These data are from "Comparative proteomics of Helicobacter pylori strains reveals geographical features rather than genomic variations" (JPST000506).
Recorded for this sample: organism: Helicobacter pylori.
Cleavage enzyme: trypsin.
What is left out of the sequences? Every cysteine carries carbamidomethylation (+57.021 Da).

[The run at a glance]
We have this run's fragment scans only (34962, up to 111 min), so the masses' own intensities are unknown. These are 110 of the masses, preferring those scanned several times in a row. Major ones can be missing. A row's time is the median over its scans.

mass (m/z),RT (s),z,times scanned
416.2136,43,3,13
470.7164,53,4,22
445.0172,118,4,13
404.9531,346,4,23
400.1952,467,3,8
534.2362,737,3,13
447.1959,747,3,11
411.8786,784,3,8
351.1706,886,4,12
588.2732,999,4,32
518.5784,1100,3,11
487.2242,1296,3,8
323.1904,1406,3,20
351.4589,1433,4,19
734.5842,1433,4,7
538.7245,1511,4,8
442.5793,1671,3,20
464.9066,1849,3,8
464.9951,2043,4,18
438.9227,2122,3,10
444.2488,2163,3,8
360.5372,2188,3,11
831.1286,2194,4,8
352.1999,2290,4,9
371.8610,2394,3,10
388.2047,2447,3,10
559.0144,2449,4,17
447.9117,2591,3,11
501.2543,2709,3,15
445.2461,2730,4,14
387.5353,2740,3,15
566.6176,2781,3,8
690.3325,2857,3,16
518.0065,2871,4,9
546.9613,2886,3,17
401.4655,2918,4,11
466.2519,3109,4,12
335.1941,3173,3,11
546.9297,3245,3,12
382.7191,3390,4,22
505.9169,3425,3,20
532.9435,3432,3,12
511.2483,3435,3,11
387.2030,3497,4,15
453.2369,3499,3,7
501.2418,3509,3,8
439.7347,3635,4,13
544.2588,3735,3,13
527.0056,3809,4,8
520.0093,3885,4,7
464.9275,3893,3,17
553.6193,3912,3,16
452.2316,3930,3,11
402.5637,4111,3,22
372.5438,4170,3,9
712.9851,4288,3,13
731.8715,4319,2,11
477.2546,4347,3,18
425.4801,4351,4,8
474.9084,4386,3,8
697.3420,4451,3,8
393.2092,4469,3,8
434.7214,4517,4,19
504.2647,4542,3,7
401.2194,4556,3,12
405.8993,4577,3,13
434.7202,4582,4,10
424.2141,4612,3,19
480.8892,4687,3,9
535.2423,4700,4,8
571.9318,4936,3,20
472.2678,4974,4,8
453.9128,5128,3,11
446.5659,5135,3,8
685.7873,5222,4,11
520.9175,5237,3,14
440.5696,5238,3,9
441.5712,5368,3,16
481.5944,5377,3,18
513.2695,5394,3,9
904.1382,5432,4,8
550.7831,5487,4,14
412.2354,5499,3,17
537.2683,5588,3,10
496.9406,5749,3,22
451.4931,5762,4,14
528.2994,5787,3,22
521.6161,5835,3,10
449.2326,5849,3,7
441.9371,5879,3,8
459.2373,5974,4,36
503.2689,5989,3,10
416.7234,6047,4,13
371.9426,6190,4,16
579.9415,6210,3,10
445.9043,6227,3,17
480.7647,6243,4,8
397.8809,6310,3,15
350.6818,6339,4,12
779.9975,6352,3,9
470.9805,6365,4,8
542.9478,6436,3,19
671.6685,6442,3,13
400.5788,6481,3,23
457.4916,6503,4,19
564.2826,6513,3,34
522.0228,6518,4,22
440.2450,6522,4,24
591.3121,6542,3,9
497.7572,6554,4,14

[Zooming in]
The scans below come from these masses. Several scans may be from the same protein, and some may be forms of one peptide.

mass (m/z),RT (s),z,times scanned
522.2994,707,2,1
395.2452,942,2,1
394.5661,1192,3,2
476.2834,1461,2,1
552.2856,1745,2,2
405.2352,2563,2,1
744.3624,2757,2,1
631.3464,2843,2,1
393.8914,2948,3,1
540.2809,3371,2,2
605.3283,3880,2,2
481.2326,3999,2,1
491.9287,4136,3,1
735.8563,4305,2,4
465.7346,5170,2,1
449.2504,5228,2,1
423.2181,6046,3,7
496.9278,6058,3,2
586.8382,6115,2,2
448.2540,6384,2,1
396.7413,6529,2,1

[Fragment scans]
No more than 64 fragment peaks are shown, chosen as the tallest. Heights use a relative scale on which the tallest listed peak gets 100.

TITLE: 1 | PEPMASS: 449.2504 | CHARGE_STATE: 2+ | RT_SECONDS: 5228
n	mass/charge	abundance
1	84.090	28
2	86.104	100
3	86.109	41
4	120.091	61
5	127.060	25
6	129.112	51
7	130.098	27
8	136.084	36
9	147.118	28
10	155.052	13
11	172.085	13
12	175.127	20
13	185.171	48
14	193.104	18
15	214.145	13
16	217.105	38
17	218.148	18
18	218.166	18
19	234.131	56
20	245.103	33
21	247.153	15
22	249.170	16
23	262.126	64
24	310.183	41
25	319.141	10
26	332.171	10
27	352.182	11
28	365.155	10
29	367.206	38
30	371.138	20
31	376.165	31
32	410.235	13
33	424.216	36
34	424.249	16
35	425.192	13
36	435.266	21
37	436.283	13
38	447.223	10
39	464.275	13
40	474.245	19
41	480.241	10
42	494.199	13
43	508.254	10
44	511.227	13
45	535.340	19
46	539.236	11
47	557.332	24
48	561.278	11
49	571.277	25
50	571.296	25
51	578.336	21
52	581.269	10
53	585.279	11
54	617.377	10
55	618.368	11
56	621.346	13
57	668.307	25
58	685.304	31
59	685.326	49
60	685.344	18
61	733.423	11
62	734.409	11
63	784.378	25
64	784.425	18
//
Peptide call: IVNFGGYK (99%)
Source protein: Dentin sialophosphopreproprotein (C2R72_03360, A0A2T6VMQ7)
Identified fragments: {"147.118": "y1", "310.183": "y2", "367.206": "y3", "424.216": "y4", "571.296": "y5", "685.326": "y6", "784.378": "y7", "668.307": "y6-NH3", "185.171": "a2", "262.126": "FGG internal", "319.141": "NFG internal", "376.165": "NFGG internal", "425.192": "FGGY internal"}

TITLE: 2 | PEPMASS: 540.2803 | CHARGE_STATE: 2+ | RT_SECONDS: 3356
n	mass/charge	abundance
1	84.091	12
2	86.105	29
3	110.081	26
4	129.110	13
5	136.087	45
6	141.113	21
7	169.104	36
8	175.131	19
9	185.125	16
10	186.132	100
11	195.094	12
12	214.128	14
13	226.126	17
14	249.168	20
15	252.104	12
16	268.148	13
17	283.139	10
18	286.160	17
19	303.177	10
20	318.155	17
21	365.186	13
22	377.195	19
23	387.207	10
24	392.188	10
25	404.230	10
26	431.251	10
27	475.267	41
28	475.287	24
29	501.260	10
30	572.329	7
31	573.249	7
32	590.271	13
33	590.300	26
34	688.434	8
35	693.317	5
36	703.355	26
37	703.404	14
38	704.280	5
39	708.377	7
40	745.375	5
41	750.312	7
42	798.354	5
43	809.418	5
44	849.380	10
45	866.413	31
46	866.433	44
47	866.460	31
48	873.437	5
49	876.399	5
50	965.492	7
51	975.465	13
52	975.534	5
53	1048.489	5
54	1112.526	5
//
Peptide call: NVYLNATER (99%)
Source protein: Pantothenate synthetase (panC, A0AAW9KR35)
Identified fragments: {"590.300": "y5", "703.355": "y6", "866.433": "y7", "965.492": "y8", "377.195": "b3", "286.160": "y2-H2O", "387.207": "y3-H2O", "573.249": "y5-NH3", "849.380": "y7-NH3", "129.110": "imm. R"}

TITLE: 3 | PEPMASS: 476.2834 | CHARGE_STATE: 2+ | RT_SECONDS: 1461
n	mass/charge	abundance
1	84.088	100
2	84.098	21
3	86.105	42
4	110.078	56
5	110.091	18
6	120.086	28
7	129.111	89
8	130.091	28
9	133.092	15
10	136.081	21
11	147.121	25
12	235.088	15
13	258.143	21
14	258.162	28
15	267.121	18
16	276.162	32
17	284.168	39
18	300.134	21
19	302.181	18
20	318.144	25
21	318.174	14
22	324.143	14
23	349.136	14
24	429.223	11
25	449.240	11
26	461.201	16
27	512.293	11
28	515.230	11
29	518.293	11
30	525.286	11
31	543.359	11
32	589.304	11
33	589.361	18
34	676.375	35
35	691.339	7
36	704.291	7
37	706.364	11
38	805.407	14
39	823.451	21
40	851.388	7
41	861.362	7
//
Peptide call: KFSTLVEK (90%)
Source protein: Dentin sialophosphopreproprotein (C2R72_03360, A0A2T6VMQ7)
Identified fragments: {"589.361": "y5", "676.375": "y6", "823.451": "y7", "276.162": "b2", "130.091": "y1-NH3", "258.143": "y2-H2O", "258.162": "b2-H2O"}

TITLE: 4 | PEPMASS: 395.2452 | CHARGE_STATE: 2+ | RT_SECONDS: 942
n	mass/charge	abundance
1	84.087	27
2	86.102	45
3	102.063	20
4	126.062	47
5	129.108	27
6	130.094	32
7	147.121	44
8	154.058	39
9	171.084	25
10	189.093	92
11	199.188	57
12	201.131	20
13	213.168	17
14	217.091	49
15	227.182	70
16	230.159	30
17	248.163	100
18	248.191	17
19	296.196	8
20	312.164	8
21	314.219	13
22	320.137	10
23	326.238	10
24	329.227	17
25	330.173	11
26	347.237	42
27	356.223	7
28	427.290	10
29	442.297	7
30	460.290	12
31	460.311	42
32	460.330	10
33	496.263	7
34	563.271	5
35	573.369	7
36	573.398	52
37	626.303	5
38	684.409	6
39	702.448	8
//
Peptide call: SEILVTK (99%)
Source protein: Putative biopolymer transport protein ExbB-like 2 (HP_1445, O25986) (or a close relative)
Identified fragments: {"248.163": "y2", "347.237": "y3", "460.311": "y4", "573.398": "y5", "702.448": "y6", "217.091": "b2", "330.173": "b3", "230.159": "y2-H2O", "329.227": "y3-H2O", "442.297": "y4-H2O", "684.409": "y6-H2O", "312.164": "b3-H2O", "189.093": "a2", "356.223": "EIL internal", "427.290": "ILVT internal"}

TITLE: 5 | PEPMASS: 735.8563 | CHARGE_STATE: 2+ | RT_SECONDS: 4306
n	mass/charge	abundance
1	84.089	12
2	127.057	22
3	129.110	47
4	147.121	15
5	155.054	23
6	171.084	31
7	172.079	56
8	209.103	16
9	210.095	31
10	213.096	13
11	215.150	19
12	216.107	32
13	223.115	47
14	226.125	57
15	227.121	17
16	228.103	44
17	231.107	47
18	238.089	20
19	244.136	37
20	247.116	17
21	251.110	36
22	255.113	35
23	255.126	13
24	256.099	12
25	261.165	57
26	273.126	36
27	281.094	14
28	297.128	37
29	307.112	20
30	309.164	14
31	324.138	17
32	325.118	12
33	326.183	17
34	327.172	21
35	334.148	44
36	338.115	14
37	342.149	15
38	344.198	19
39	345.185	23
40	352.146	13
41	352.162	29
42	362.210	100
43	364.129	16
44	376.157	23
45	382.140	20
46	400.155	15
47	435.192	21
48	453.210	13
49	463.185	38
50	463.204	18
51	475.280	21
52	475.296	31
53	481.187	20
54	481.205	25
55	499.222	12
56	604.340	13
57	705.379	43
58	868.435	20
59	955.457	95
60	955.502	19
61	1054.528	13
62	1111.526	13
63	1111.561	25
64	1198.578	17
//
Peptide call: GNTSGVSYTEITNK (99%)
Source protein: Adhesin-binding fucosylated histo-blood group antigen (babB, Q7WV80)
Identified fragments: {"261.165": "y2", "362.210": "y3", "475.280": "y4", "604.340": "y5", "705.379": "y6", "868.435": "y7", "955.457": "y8", "1054.528": "y9", "1111.561": "y10", "1198.578": "y11", "273.126": "b3", "244.136": "y2-NH3", "344.198": "y3-H2O", "345.185": "y3-NH3", "255.113": "b3-H2O", "256.099": "b3-NH3", "342.149": "b4-H2O", "400.155": "b5-NH3", "499.222": "b6-NH3", "352.146": "SYT internal", "481.187": "SYTE internal"}

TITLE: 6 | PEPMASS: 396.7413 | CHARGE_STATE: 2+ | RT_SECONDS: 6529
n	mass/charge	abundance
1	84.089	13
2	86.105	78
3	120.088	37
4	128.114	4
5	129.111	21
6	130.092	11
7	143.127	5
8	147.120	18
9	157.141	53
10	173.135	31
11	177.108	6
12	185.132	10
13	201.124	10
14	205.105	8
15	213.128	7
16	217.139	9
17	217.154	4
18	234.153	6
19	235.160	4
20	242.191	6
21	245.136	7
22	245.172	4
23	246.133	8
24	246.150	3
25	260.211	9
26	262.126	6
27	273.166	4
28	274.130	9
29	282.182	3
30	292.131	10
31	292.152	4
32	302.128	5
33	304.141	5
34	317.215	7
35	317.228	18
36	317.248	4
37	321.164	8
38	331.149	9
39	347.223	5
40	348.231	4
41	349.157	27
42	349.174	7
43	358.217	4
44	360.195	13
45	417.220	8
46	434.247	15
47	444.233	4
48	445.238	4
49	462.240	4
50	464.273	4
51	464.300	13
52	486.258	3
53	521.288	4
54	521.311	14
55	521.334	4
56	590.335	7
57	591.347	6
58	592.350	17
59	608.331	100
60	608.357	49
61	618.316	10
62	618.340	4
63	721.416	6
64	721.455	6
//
Peptide call: ALSGFGLK (99%)
Source protein: 3,4-dihydroxy-2-butanone 4-phosphate synthase (ribBA, A0AAD1G3M7)
Identified fragments: {"317.215": "y3", "464.300": "y4", "521.311": "y5", "608.331": "y6", "721.416": "y7", "185.132": "b2", "590.335": "y6-H2O", "591.347": "y6-H2O 13C"}

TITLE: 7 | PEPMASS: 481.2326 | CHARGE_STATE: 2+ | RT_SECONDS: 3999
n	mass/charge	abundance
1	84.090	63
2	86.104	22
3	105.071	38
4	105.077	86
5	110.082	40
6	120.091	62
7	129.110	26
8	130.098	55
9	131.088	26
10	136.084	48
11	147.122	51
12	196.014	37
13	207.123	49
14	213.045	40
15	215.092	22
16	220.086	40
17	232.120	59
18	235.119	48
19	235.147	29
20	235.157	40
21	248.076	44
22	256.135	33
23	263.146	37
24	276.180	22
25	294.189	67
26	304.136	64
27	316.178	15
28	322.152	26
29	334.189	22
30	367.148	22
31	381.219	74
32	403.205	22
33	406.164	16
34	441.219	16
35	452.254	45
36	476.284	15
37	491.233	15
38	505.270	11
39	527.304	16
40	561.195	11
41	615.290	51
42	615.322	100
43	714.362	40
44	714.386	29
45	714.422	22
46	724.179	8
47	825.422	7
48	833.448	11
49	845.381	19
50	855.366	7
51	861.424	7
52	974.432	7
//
Peptide call: SCVYASFK (99%)
Source protein: tRNA (guanine-N(7)-)-methyltransferase (trmB, A0ABD7CC46)
Identified fragments: {"294.189": "y2", "381.219": "y3", "452.254": "y4", "615.322": "y5", "714.386": "y6", "248.076": "b2", "220.086": "a2"}

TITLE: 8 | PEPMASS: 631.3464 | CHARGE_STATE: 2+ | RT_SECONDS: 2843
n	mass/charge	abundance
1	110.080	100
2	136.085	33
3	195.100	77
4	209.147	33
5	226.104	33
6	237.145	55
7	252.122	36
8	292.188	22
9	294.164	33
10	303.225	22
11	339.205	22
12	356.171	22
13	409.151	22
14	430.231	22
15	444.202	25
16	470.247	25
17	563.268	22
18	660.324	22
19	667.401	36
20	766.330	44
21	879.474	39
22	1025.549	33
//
Peptide call: VHGGIMGNIVHK (90%)
Source protein: SLC13 family permease (HGK51_01110, A0ABD7CB56)
Identified fragments: {"667.401": "y6", "1025.549": "y10", "294.164": "b3", "879.474": "b9", "209.147": "a2"}

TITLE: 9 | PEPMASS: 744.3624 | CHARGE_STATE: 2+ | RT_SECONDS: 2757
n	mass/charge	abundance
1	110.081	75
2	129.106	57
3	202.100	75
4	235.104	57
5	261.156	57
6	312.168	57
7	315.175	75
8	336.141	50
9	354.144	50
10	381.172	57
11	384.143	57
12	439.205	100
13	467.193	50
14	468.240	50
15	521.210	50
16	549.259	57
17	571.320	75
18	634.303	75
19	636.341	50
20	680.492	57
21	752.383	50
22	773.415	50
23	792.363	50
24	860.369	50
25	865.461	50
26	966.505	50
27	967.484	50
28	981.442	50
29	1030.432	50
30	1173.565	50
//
Peptide call: NSLANQSHEVFNK (90%)
Source protein: Sensor histidine kinase FlgS (flgS, O25026)
Identified fragments: {"261.156": "y2", "636.341": "y5", "773.415": "y6", "1173.565": "y10", "315.175": "b3", "981.442": "b9", "129.106": "y1-H2O"}

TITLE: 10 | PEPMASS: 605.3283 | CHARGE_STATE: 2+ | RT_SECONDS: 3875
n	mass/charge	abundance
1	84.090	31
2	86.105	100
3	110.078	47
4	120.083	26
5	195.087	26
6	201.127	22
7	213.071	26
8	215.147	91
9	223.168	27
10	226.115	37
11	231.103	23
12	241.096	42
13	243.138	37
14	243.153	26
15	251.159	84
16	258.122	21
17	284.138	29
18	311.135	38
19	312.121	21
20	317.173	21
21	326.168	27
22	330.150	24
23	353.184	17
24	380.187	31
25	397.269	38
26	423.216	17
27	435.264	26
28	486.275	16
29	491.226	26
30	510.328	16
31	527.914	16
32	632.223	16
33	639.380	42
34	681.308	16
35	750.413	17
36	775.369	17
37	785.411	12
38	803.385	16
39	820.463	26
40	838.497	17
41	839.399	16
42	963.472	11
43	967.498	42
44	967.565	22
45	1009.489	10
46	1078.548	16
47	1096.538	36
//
Peptide call: IEEAQELHLK (99%)
Source protein: Replicative DNA helicase (A0A6F8EFF1)
Identified fragments: {"397.269": "y3", "510.328": "y4", "639.380": "y5", "838.497": "y7", "967.498": "y8", "1096.538": "y9", "243.138": "b2", "750.413": "y6-NH3", "820.463": "y7-H2O", "1078.548": "y9-H2O", "215.147": "a2", "380.187": "ELH internal"}

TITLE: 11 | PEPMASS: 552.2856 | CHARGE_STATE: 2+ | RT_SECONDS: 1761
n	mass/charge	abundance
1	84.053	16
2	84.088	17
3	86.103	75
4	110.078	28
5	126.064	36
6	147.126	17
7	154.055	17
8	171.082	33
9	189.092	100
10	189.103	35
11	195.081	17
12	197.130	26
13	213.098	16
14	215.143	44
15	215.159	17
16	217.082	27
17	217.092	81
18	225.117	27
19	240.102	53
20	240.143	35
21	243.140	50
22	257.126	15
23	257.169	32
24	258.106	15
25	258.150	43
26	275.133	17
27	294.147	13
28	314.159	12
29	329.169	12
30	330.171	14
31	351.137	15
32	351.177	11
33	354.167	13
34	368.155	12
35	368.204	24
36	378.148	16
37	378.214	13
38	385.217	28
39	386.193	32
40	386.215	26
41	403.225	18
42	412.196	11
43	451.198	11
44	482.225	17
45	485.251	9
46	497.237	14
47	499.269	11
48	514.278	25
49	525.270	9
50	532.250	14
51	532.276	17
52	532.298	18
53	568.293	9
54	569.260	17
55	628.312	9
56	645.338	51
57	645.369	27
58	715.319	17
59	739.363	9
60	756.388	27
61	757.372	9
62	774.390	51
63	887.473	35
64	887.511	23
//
Peptide call: SEIELEQQK (99%)
Source protein: DUF874 family protein (HPKE_03110, A0A7G1HNC6)
Identified fragments: {"403.225": "y3", "532.276": "y4", "645.369": "y5", "774.390": "y6", "887.473": "y7", "217.082": "b2", "330.171": "b3", "258.150": "y2-NH3", "385.217": "y3-H2O", "386.193": "y3-NH3", "514.278": "y4-H2O", "628.312": "y5-NH3", "756.388": "y6-H2O", "757.372": "y6-NH3", "189.092": "a2"}

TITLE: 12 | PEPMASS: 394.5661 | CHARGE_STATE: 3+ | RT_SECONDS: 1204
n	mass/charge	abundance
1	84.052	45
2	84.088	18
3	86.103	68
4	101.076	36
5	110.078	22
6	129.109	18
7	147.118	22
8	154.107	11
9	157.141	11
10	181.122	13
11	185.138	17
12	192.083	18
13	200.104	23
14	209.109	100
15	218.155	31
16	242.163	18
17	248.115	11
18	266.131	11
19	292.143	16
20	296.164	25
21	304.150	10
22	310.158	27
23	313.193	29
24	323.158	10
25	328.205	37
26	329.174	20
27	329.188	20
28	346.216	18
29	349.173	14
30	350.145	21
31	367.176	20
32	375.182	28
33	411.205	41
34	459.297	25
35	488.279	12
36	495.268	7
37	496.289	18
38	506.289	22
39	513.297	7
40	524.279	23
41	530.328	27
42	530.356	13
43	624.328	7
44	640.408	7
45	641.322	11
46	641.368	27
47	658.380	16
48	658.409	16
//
Peptide call: AHTTIQALQAK (99%)
Source protein: Ribbon-helix-helix protein CopG domain-containing protein (B0X41_04900, A0AB36KF63)
Identified fragments: {"147.118": "y1", "218.155": "y2", "346.216": "y3", "459.297": "y4", "530.328": "y5", "658.380": "y6", "209.109": "b2", "310.158": "b3", "411.205": "b4", "524.279": "b5", "328.205": "y3-H2O", "329.188": "y3-NH3", "513.297": "y5-NH3", "641.368": "y6-NH3", "292.143": "b3-H2O", "506.289": "b5-H2O", "313.193": "IQA internal", "101.076": "imm. Q"}

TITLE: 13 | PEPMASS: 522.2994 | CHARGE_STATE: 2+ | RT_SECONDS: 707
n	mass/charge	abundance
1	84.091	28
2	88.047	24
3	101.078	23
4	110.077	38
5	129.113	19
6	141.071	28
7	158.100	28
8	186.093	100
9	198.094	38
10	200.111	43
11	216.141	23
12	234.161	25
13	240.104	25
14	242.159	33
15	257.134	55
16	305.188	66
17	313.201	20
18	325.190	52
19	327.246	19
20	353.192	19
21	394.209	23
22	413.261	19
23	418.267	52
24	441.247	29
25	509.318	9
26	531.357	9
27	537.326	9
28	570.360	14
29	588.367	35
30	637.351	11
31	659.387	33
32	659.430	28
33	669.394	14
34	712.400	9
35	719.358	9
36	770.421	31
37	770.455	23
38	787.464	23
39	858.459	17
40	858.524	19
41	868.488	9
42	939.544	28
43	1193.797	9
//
Peptide call: NAAQAGIIASK (99%)
Source protein: Vacuolating cytotoxin autotransporter (vacA, A0A286P1B9)
Identified fragments: {"305.188": "y3", "418.267": "y4", "531.357": "y5", "588.367": "y6", "659.430": "y7", "787.464": "y8", "858.524": "y9", "186.093": "b2", "257.134": "b3", "216.141": "y2-H2O", "570.360": "y6-H2O", "770.455": "y8-NH3", "240.104": "b3-NH3", "158.100": "a2", "200.111": "AQ internal", "242.159": "AGI internal"}

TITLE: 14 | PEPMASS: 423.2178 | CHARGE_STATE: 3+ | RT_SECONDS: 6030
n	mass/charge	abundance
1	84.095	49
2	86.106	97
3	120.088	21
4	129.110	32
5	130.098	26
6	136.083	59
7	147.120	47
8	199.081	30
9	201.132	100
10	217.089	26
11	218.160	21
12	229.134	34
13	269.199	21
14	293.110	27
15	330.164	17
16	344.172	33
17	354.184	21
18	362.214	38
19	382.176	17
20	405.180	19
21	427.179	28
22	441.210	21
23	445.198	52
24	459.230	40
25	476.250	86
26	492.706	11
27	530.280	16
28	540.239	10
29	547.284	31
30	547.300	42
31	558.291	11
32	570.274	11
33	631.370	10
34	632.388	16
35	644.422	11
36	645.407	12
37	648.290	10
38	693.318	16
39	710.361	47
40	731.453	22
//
Peptide call: DIDTLYANSGAK (90%)
Source protein: Vacuolating cytotoxin autotransporter (vacA, A0A286P1B9)
Identified fragments: {"147.120": "y1", "218.160": "y2", "362.214": "y4", "476.250": "y5", "547.284": "y6", "710.361": "y7", "445.198": "b4", "558.291": "b5", "459.230": "y5-NH3", "530.280": "y6-NH3", "693.318": "y7-NH3", "427.179": "b4-H2O", "201.132": "a2"}

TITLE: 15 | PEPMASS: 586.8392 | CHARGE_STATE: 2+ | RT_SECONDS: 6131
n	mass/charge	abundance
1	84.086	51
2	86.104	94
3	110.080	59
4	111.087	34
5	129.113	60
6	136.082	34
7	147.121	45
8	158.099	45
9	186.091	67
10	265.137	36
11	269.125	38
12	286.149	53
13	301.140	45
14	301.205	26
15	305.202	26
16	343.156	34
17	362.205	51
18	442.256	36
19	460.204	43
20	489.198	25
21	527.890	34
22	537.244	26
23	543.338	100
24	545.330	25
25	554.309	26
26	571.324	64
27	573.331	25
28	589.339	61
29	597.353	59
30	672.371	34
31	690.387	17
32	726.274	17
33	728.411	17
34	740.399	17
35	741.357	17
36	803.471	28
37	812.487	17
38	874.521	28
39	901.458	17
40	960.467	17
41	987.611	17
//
Peptide call: NAIALTGGIGTGK (99%)
Source protein: Dephospho-CoA kinase (coaE, O25502)
Identified fragments: {"147.121": "y1", "362.205": "y4", "589.339": "y7", "690.387": "y8", "803.471": "y9", "874.521": "y10", "987.611": "y11", "186.091": "b2", "571.324": "y7-H2O", "672.371": "y8-H2O", "158.099": "a2"}

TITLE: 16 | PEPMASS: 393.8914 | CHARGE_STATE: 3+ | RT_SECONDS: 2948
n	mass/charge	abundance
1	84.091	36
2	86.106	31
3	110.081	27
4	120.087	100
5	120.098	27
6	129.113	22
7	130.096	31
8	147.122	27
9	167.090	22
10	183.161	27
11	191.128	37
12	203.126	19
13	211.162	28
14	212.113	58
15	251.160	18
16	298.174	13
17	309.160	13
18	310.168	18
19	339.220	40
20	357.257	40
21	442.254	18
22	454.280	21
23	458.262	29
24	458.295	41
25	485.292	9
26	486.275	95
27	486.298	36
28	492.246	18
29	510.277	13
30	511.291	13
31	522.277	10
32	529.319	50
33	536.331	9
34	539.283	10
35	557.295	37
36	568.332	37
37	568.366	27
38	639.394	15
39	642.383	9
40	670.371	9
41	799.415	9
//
Peptide call: RVTEALEAYK (99%)
Source protein: 3,4-dihydroxy-2-butanone 4-phosphate synthase (ribBA, A0AAD1G3M7)
Identified fragments: {"310.168": "y2", "486.275": "b4", "557.295": "b5", "670.371": "b6", "799.415": "b7", "492.246": "y4-H2O", "339.220": "b3-H2O", "539.283": "b5-H2O", "129.113": "a1", "458.262": "a4", "642.383": "a6"}

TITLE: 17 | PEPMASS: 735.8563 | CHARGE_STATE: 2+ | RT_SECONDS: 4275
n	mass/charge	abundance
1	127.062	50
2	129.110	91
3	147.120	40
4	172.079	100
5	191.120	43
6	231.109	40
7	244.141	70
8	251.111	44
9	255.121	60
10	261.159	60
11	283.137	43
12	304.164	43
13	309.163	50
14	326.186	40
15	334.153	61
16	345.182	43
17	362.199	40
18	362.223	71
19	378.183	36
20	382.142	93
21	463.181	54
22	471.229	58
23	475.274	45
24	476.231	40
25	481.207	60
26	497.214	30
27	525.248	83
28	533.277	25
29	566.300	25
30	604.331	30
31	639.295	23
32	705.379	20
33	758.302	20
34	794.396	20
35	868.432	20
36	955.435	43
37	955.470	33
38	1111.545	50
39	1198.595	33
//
Same precursor as scan 5. Shared peaks include that scan's y2, y4, y5, y6, y7, y8, y10 and y11.
Peptide call: GNTSGVSYTEITNK (99%)
Source protein: Adhesin-binding fucosylated histo-blood group antigen (babB, Q7WV80)
Identified fragments: {"261.159": "y2", "362.199": "y3", "475.274": "y4", "604.331": "y5", "705.379": "y6", "868.432": "y7", "955.470": "y8", "1111.545": "y10", "1198.595": "y11", "345.182": "y3-NH3"}

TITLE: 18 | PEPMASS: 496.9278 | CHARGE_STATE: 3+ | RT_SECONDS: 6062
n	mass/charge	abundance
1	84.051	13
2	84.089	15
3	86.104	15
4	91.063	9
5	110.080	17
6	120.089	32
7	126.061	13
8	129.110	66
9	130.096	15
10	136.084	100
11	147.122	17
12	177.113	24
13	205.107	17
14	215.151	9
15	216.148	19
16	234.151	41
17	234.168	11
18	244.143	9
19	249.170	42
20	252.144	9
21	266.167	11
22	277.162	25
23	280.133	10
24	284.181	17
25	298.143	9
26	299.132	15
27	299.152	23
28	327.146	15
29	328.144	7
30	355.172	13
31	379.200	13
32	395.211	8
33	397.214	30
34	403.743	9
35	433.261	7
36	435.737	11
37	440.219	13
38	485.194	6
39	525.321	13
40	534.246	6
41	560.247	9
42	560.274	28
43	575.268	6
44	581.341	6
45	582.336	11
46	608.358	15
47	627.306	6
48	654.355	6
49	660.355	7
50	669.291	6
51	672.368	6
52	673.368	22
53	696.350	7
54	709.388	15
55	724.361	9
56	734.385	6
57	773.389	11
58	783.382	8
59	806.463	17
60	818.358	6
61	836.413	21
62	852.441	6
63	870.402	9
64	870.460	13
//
Peptide call: ESVGFVPTM(ox)GALHK (90%)
Source protein: Pantothenate synthetase (panC, A0AAW9KR35)
Identified fragments: {"284.181": "y2", "525.321": "y5", "672.368": "y6", "773.389": "y7", "870.460": "y8", "435.737": "y8(2+)", "266.167": "y2-H2O", "608.358": "y6-CH4SO", "806.463": "y8-CH4SO", "852.441": "y8-H2O", "298.143": "b3-H2O", "355.172": "b4-H2O"}

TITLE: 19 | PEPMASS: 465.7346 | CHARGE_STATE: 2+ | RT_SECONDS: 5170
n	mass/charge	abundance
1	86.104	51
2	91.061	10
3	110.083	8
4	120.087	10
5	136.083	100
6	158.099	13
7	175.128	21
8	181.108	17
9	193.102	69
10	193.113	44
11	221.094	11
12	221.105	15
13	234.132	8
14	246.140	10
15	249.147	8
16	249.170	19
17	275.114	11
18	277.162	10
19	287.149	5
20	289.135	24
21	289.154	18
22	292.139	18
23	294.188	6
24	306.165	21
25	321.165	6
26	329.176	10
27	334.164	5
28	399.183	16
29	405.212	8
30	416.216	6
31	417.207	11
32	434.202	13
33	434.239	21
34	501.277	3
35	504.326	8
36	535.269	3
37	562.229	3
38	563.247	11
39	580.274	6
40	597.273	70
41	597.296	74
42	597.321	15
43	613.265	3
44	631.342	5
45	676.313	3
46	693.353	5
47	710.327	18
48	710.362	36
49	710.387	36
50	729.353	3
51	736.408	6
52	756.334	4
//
Peptide call: GYIYQMR (99%)
Source protein: Replicative DNA helicase (A0A6F8EFF1)
Identified fragments: {"306.165": "y2", "434.202": "y3", "597.273": "y4", "710.362": "y5", "221.094": "b2", "334.164": "b3", "756.334": "b6", "289.135": "y2-NH3", "417.207": "y3-NH3", "580.274": "y4-NH3", "693.353": "y5-NH3", "193.102": "a2", "405.212": "IYQ internal"}

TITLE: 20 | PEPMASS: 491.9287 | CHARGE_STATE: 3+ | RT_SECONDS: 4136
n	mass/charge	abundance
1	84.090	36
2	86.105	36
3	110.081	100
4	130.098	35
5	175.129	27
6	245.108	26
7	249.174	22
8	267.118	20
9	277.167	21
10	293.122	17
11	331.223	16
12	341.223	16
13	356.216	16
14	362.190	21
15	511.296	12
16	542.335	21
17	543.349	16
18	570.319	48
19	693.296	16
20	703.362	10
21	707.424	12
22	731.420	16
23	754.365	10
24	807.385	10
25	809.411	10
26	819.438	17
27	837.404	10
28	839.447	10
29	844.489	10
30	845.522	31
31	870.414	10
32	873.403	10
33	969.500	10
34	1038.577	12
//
Peptide call: none found

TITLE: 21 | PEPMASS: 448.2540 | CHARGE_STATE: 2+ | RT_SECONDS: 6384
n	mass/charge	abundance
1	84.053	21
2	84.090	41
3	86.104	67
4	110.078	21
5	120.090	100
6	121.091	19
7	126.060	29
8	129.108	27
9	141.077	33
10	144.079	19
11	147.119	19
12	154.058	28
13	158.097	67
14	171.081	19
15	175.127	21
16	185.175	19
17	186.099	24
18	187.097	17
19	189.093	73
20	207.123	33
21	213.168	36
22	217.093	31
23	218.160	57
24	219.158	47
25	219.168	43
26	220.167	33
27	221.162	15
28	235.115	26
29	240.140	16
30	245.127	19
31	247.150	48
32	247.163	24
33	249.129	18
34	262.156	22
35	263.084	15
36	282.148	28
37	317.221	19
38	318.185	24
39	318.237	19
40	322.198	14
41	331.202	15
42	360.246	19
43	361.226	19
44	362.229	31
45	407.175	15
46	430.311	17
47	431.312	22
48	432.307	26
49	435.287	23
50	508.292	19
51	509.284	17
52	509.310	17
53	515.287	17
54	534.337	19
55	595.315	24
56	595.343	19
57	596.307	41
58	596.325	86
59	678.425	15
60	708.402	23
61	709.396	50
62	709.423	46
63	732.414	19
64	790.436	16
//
Peptide call: VISSFNTK (90%)
Source protein: Uncharacterized protein (F7209_06360, A0ABD6HWA1)
Identified fragments: {"147.119": "y1", "509.284": "y4", "596.307": "y5", "213.168": "b2"}

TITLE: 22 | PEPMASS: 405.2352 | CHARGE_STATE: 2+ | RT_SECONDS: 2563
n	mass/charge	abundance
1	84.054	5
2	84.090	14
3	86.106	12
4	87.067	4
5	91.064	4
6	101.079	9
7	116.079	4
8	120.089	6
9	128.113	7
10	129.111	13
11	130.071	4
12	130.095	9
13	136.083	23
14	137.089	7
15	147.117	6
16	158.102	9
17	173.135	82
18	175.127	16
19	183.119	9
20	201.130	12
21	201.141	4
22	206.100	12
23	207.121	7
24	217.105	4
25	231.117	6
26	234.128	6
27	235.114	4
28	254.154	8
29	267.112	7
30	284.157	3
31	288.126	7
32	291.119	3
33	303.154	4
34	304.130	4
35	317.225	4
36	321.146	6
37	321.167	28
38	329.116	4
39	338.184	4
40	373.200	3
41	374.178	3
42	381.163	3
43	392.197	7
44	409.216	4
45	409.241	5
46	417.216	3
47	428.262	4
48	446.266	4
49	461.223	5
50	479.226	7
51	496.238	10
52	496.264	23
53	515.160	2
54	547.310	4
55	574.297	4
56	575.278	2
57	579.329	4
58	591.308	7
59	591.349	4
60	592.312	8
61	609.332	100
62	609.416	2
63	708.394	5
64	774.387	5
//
Peptide call: TVLSAYR (99%)
Source protein: Cag pathogenicity island protein (HP0537, Q75XP2)
Identified fragments: {"338.184": "y2", "409.216": "y3", "496.264": "y4", "609.332": "y5", "708.394": "y6", "201.130": "b2", "321.146": "y2-NH3", "392.197": "y3-NH3", "479.226": "y4-NH3", "591.308": "y5-H2O", "592.312": "y5-NH3", "183.119": "b2-H2O", "173.135": "a2", "129.111": "imm. R"}

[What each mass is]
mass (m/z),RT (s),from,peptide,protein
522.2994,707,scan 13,NAAQAGIIASK,vacA
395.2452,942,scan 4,SEILVTK,HP_1445 (or a close relative)
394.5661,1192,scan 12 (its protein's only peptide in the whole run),AHTTIQALQAK,Ribbon-helix-helix protein CopG domain-containing protein (A0AB36KF63) (rests on one peptide)
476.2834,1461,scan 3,KFSTLVEK,Dentin sialophosphopreproprotein (A0A2T6VMQ7)
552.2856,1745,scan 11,SEIELEQQK,DUF874 family protein (A0A7G1HNC6)
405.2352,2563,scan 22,TVLSAYR,Cag pathogenicity island protein (Q75XP2)
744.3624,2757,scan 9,NSLANQSHEVFNK,flgS
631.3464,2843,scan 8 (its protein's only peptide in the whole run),VHGGIMGNIVHK,SLC13 family permease (A0ABD7CB56) (rests on one peptide)
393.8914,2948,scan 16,RVTEALEAYK,ribBA
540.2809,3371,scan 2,NVYLNATER,panC
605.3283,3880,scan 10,IEEAQELHLK,Replicative DNA helicase (A0A6F8EFF1)
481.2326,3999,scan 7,SCVYASFK,trmB
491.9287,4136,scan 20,unknown,-
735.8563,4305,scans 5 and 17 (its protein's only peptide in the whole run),GNTSGVSYTEITNK,babB (rests on one peptide)
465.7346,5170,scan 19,GYIYQMR,Replicative DNA helicase (A0A6F8EFF1)
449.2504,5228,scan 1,IVNFGGYK,Dentin sialophosphopreproprotein (A0A2T6VMQ7)
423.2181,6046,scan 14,DIDTLYANSGAK,vacA
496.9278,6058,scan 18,ESVGFVPTM(ox)GALHK,panC
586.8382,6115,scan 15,NAIALTGGIGTGK,coaE
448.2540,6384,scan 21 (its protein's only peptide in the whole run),VISSFNTK,Uncharacterized protein (A0ABD6HWA1) (rests on one peptide)
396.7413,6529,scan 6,ALSGFGLK,ribBA

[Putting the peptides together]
- Scans 1 and 3: 2 peptides of Dentin sialophosphopreproprotein (C2R72_03360, A0A2T6VMQ7). These scans cover residues 39-46 and 69-76 of its 600 residues.
- Scans 2 and 18: 2 peptides of Pantothenate synthetase (panC, A0AAW9KR35). These scans cover residues 19-32 and 188-196 of its 276 residues.
- Scans 6 and 16: 2 peptides of 3,4-dihydroxy-2-butanone 4-phosphate synthase (ribBA, A0AAD1G3M7). These scans cover residues 5-14 and 330-337 of its 344 residues.
- Scans 10 and 19: 2 peptides of Replicative DNA helicase (A0A6F8EFF1). These scans cover residues 391-397 and 412-421 of its 488 residues.
- Scans 13 and 14: 2 peptides of Vacuolating cytotoxin autotransporter (vacA, A0A286P1B9). These scans cover residues 296-306 and 901-912 of its 1296 residues.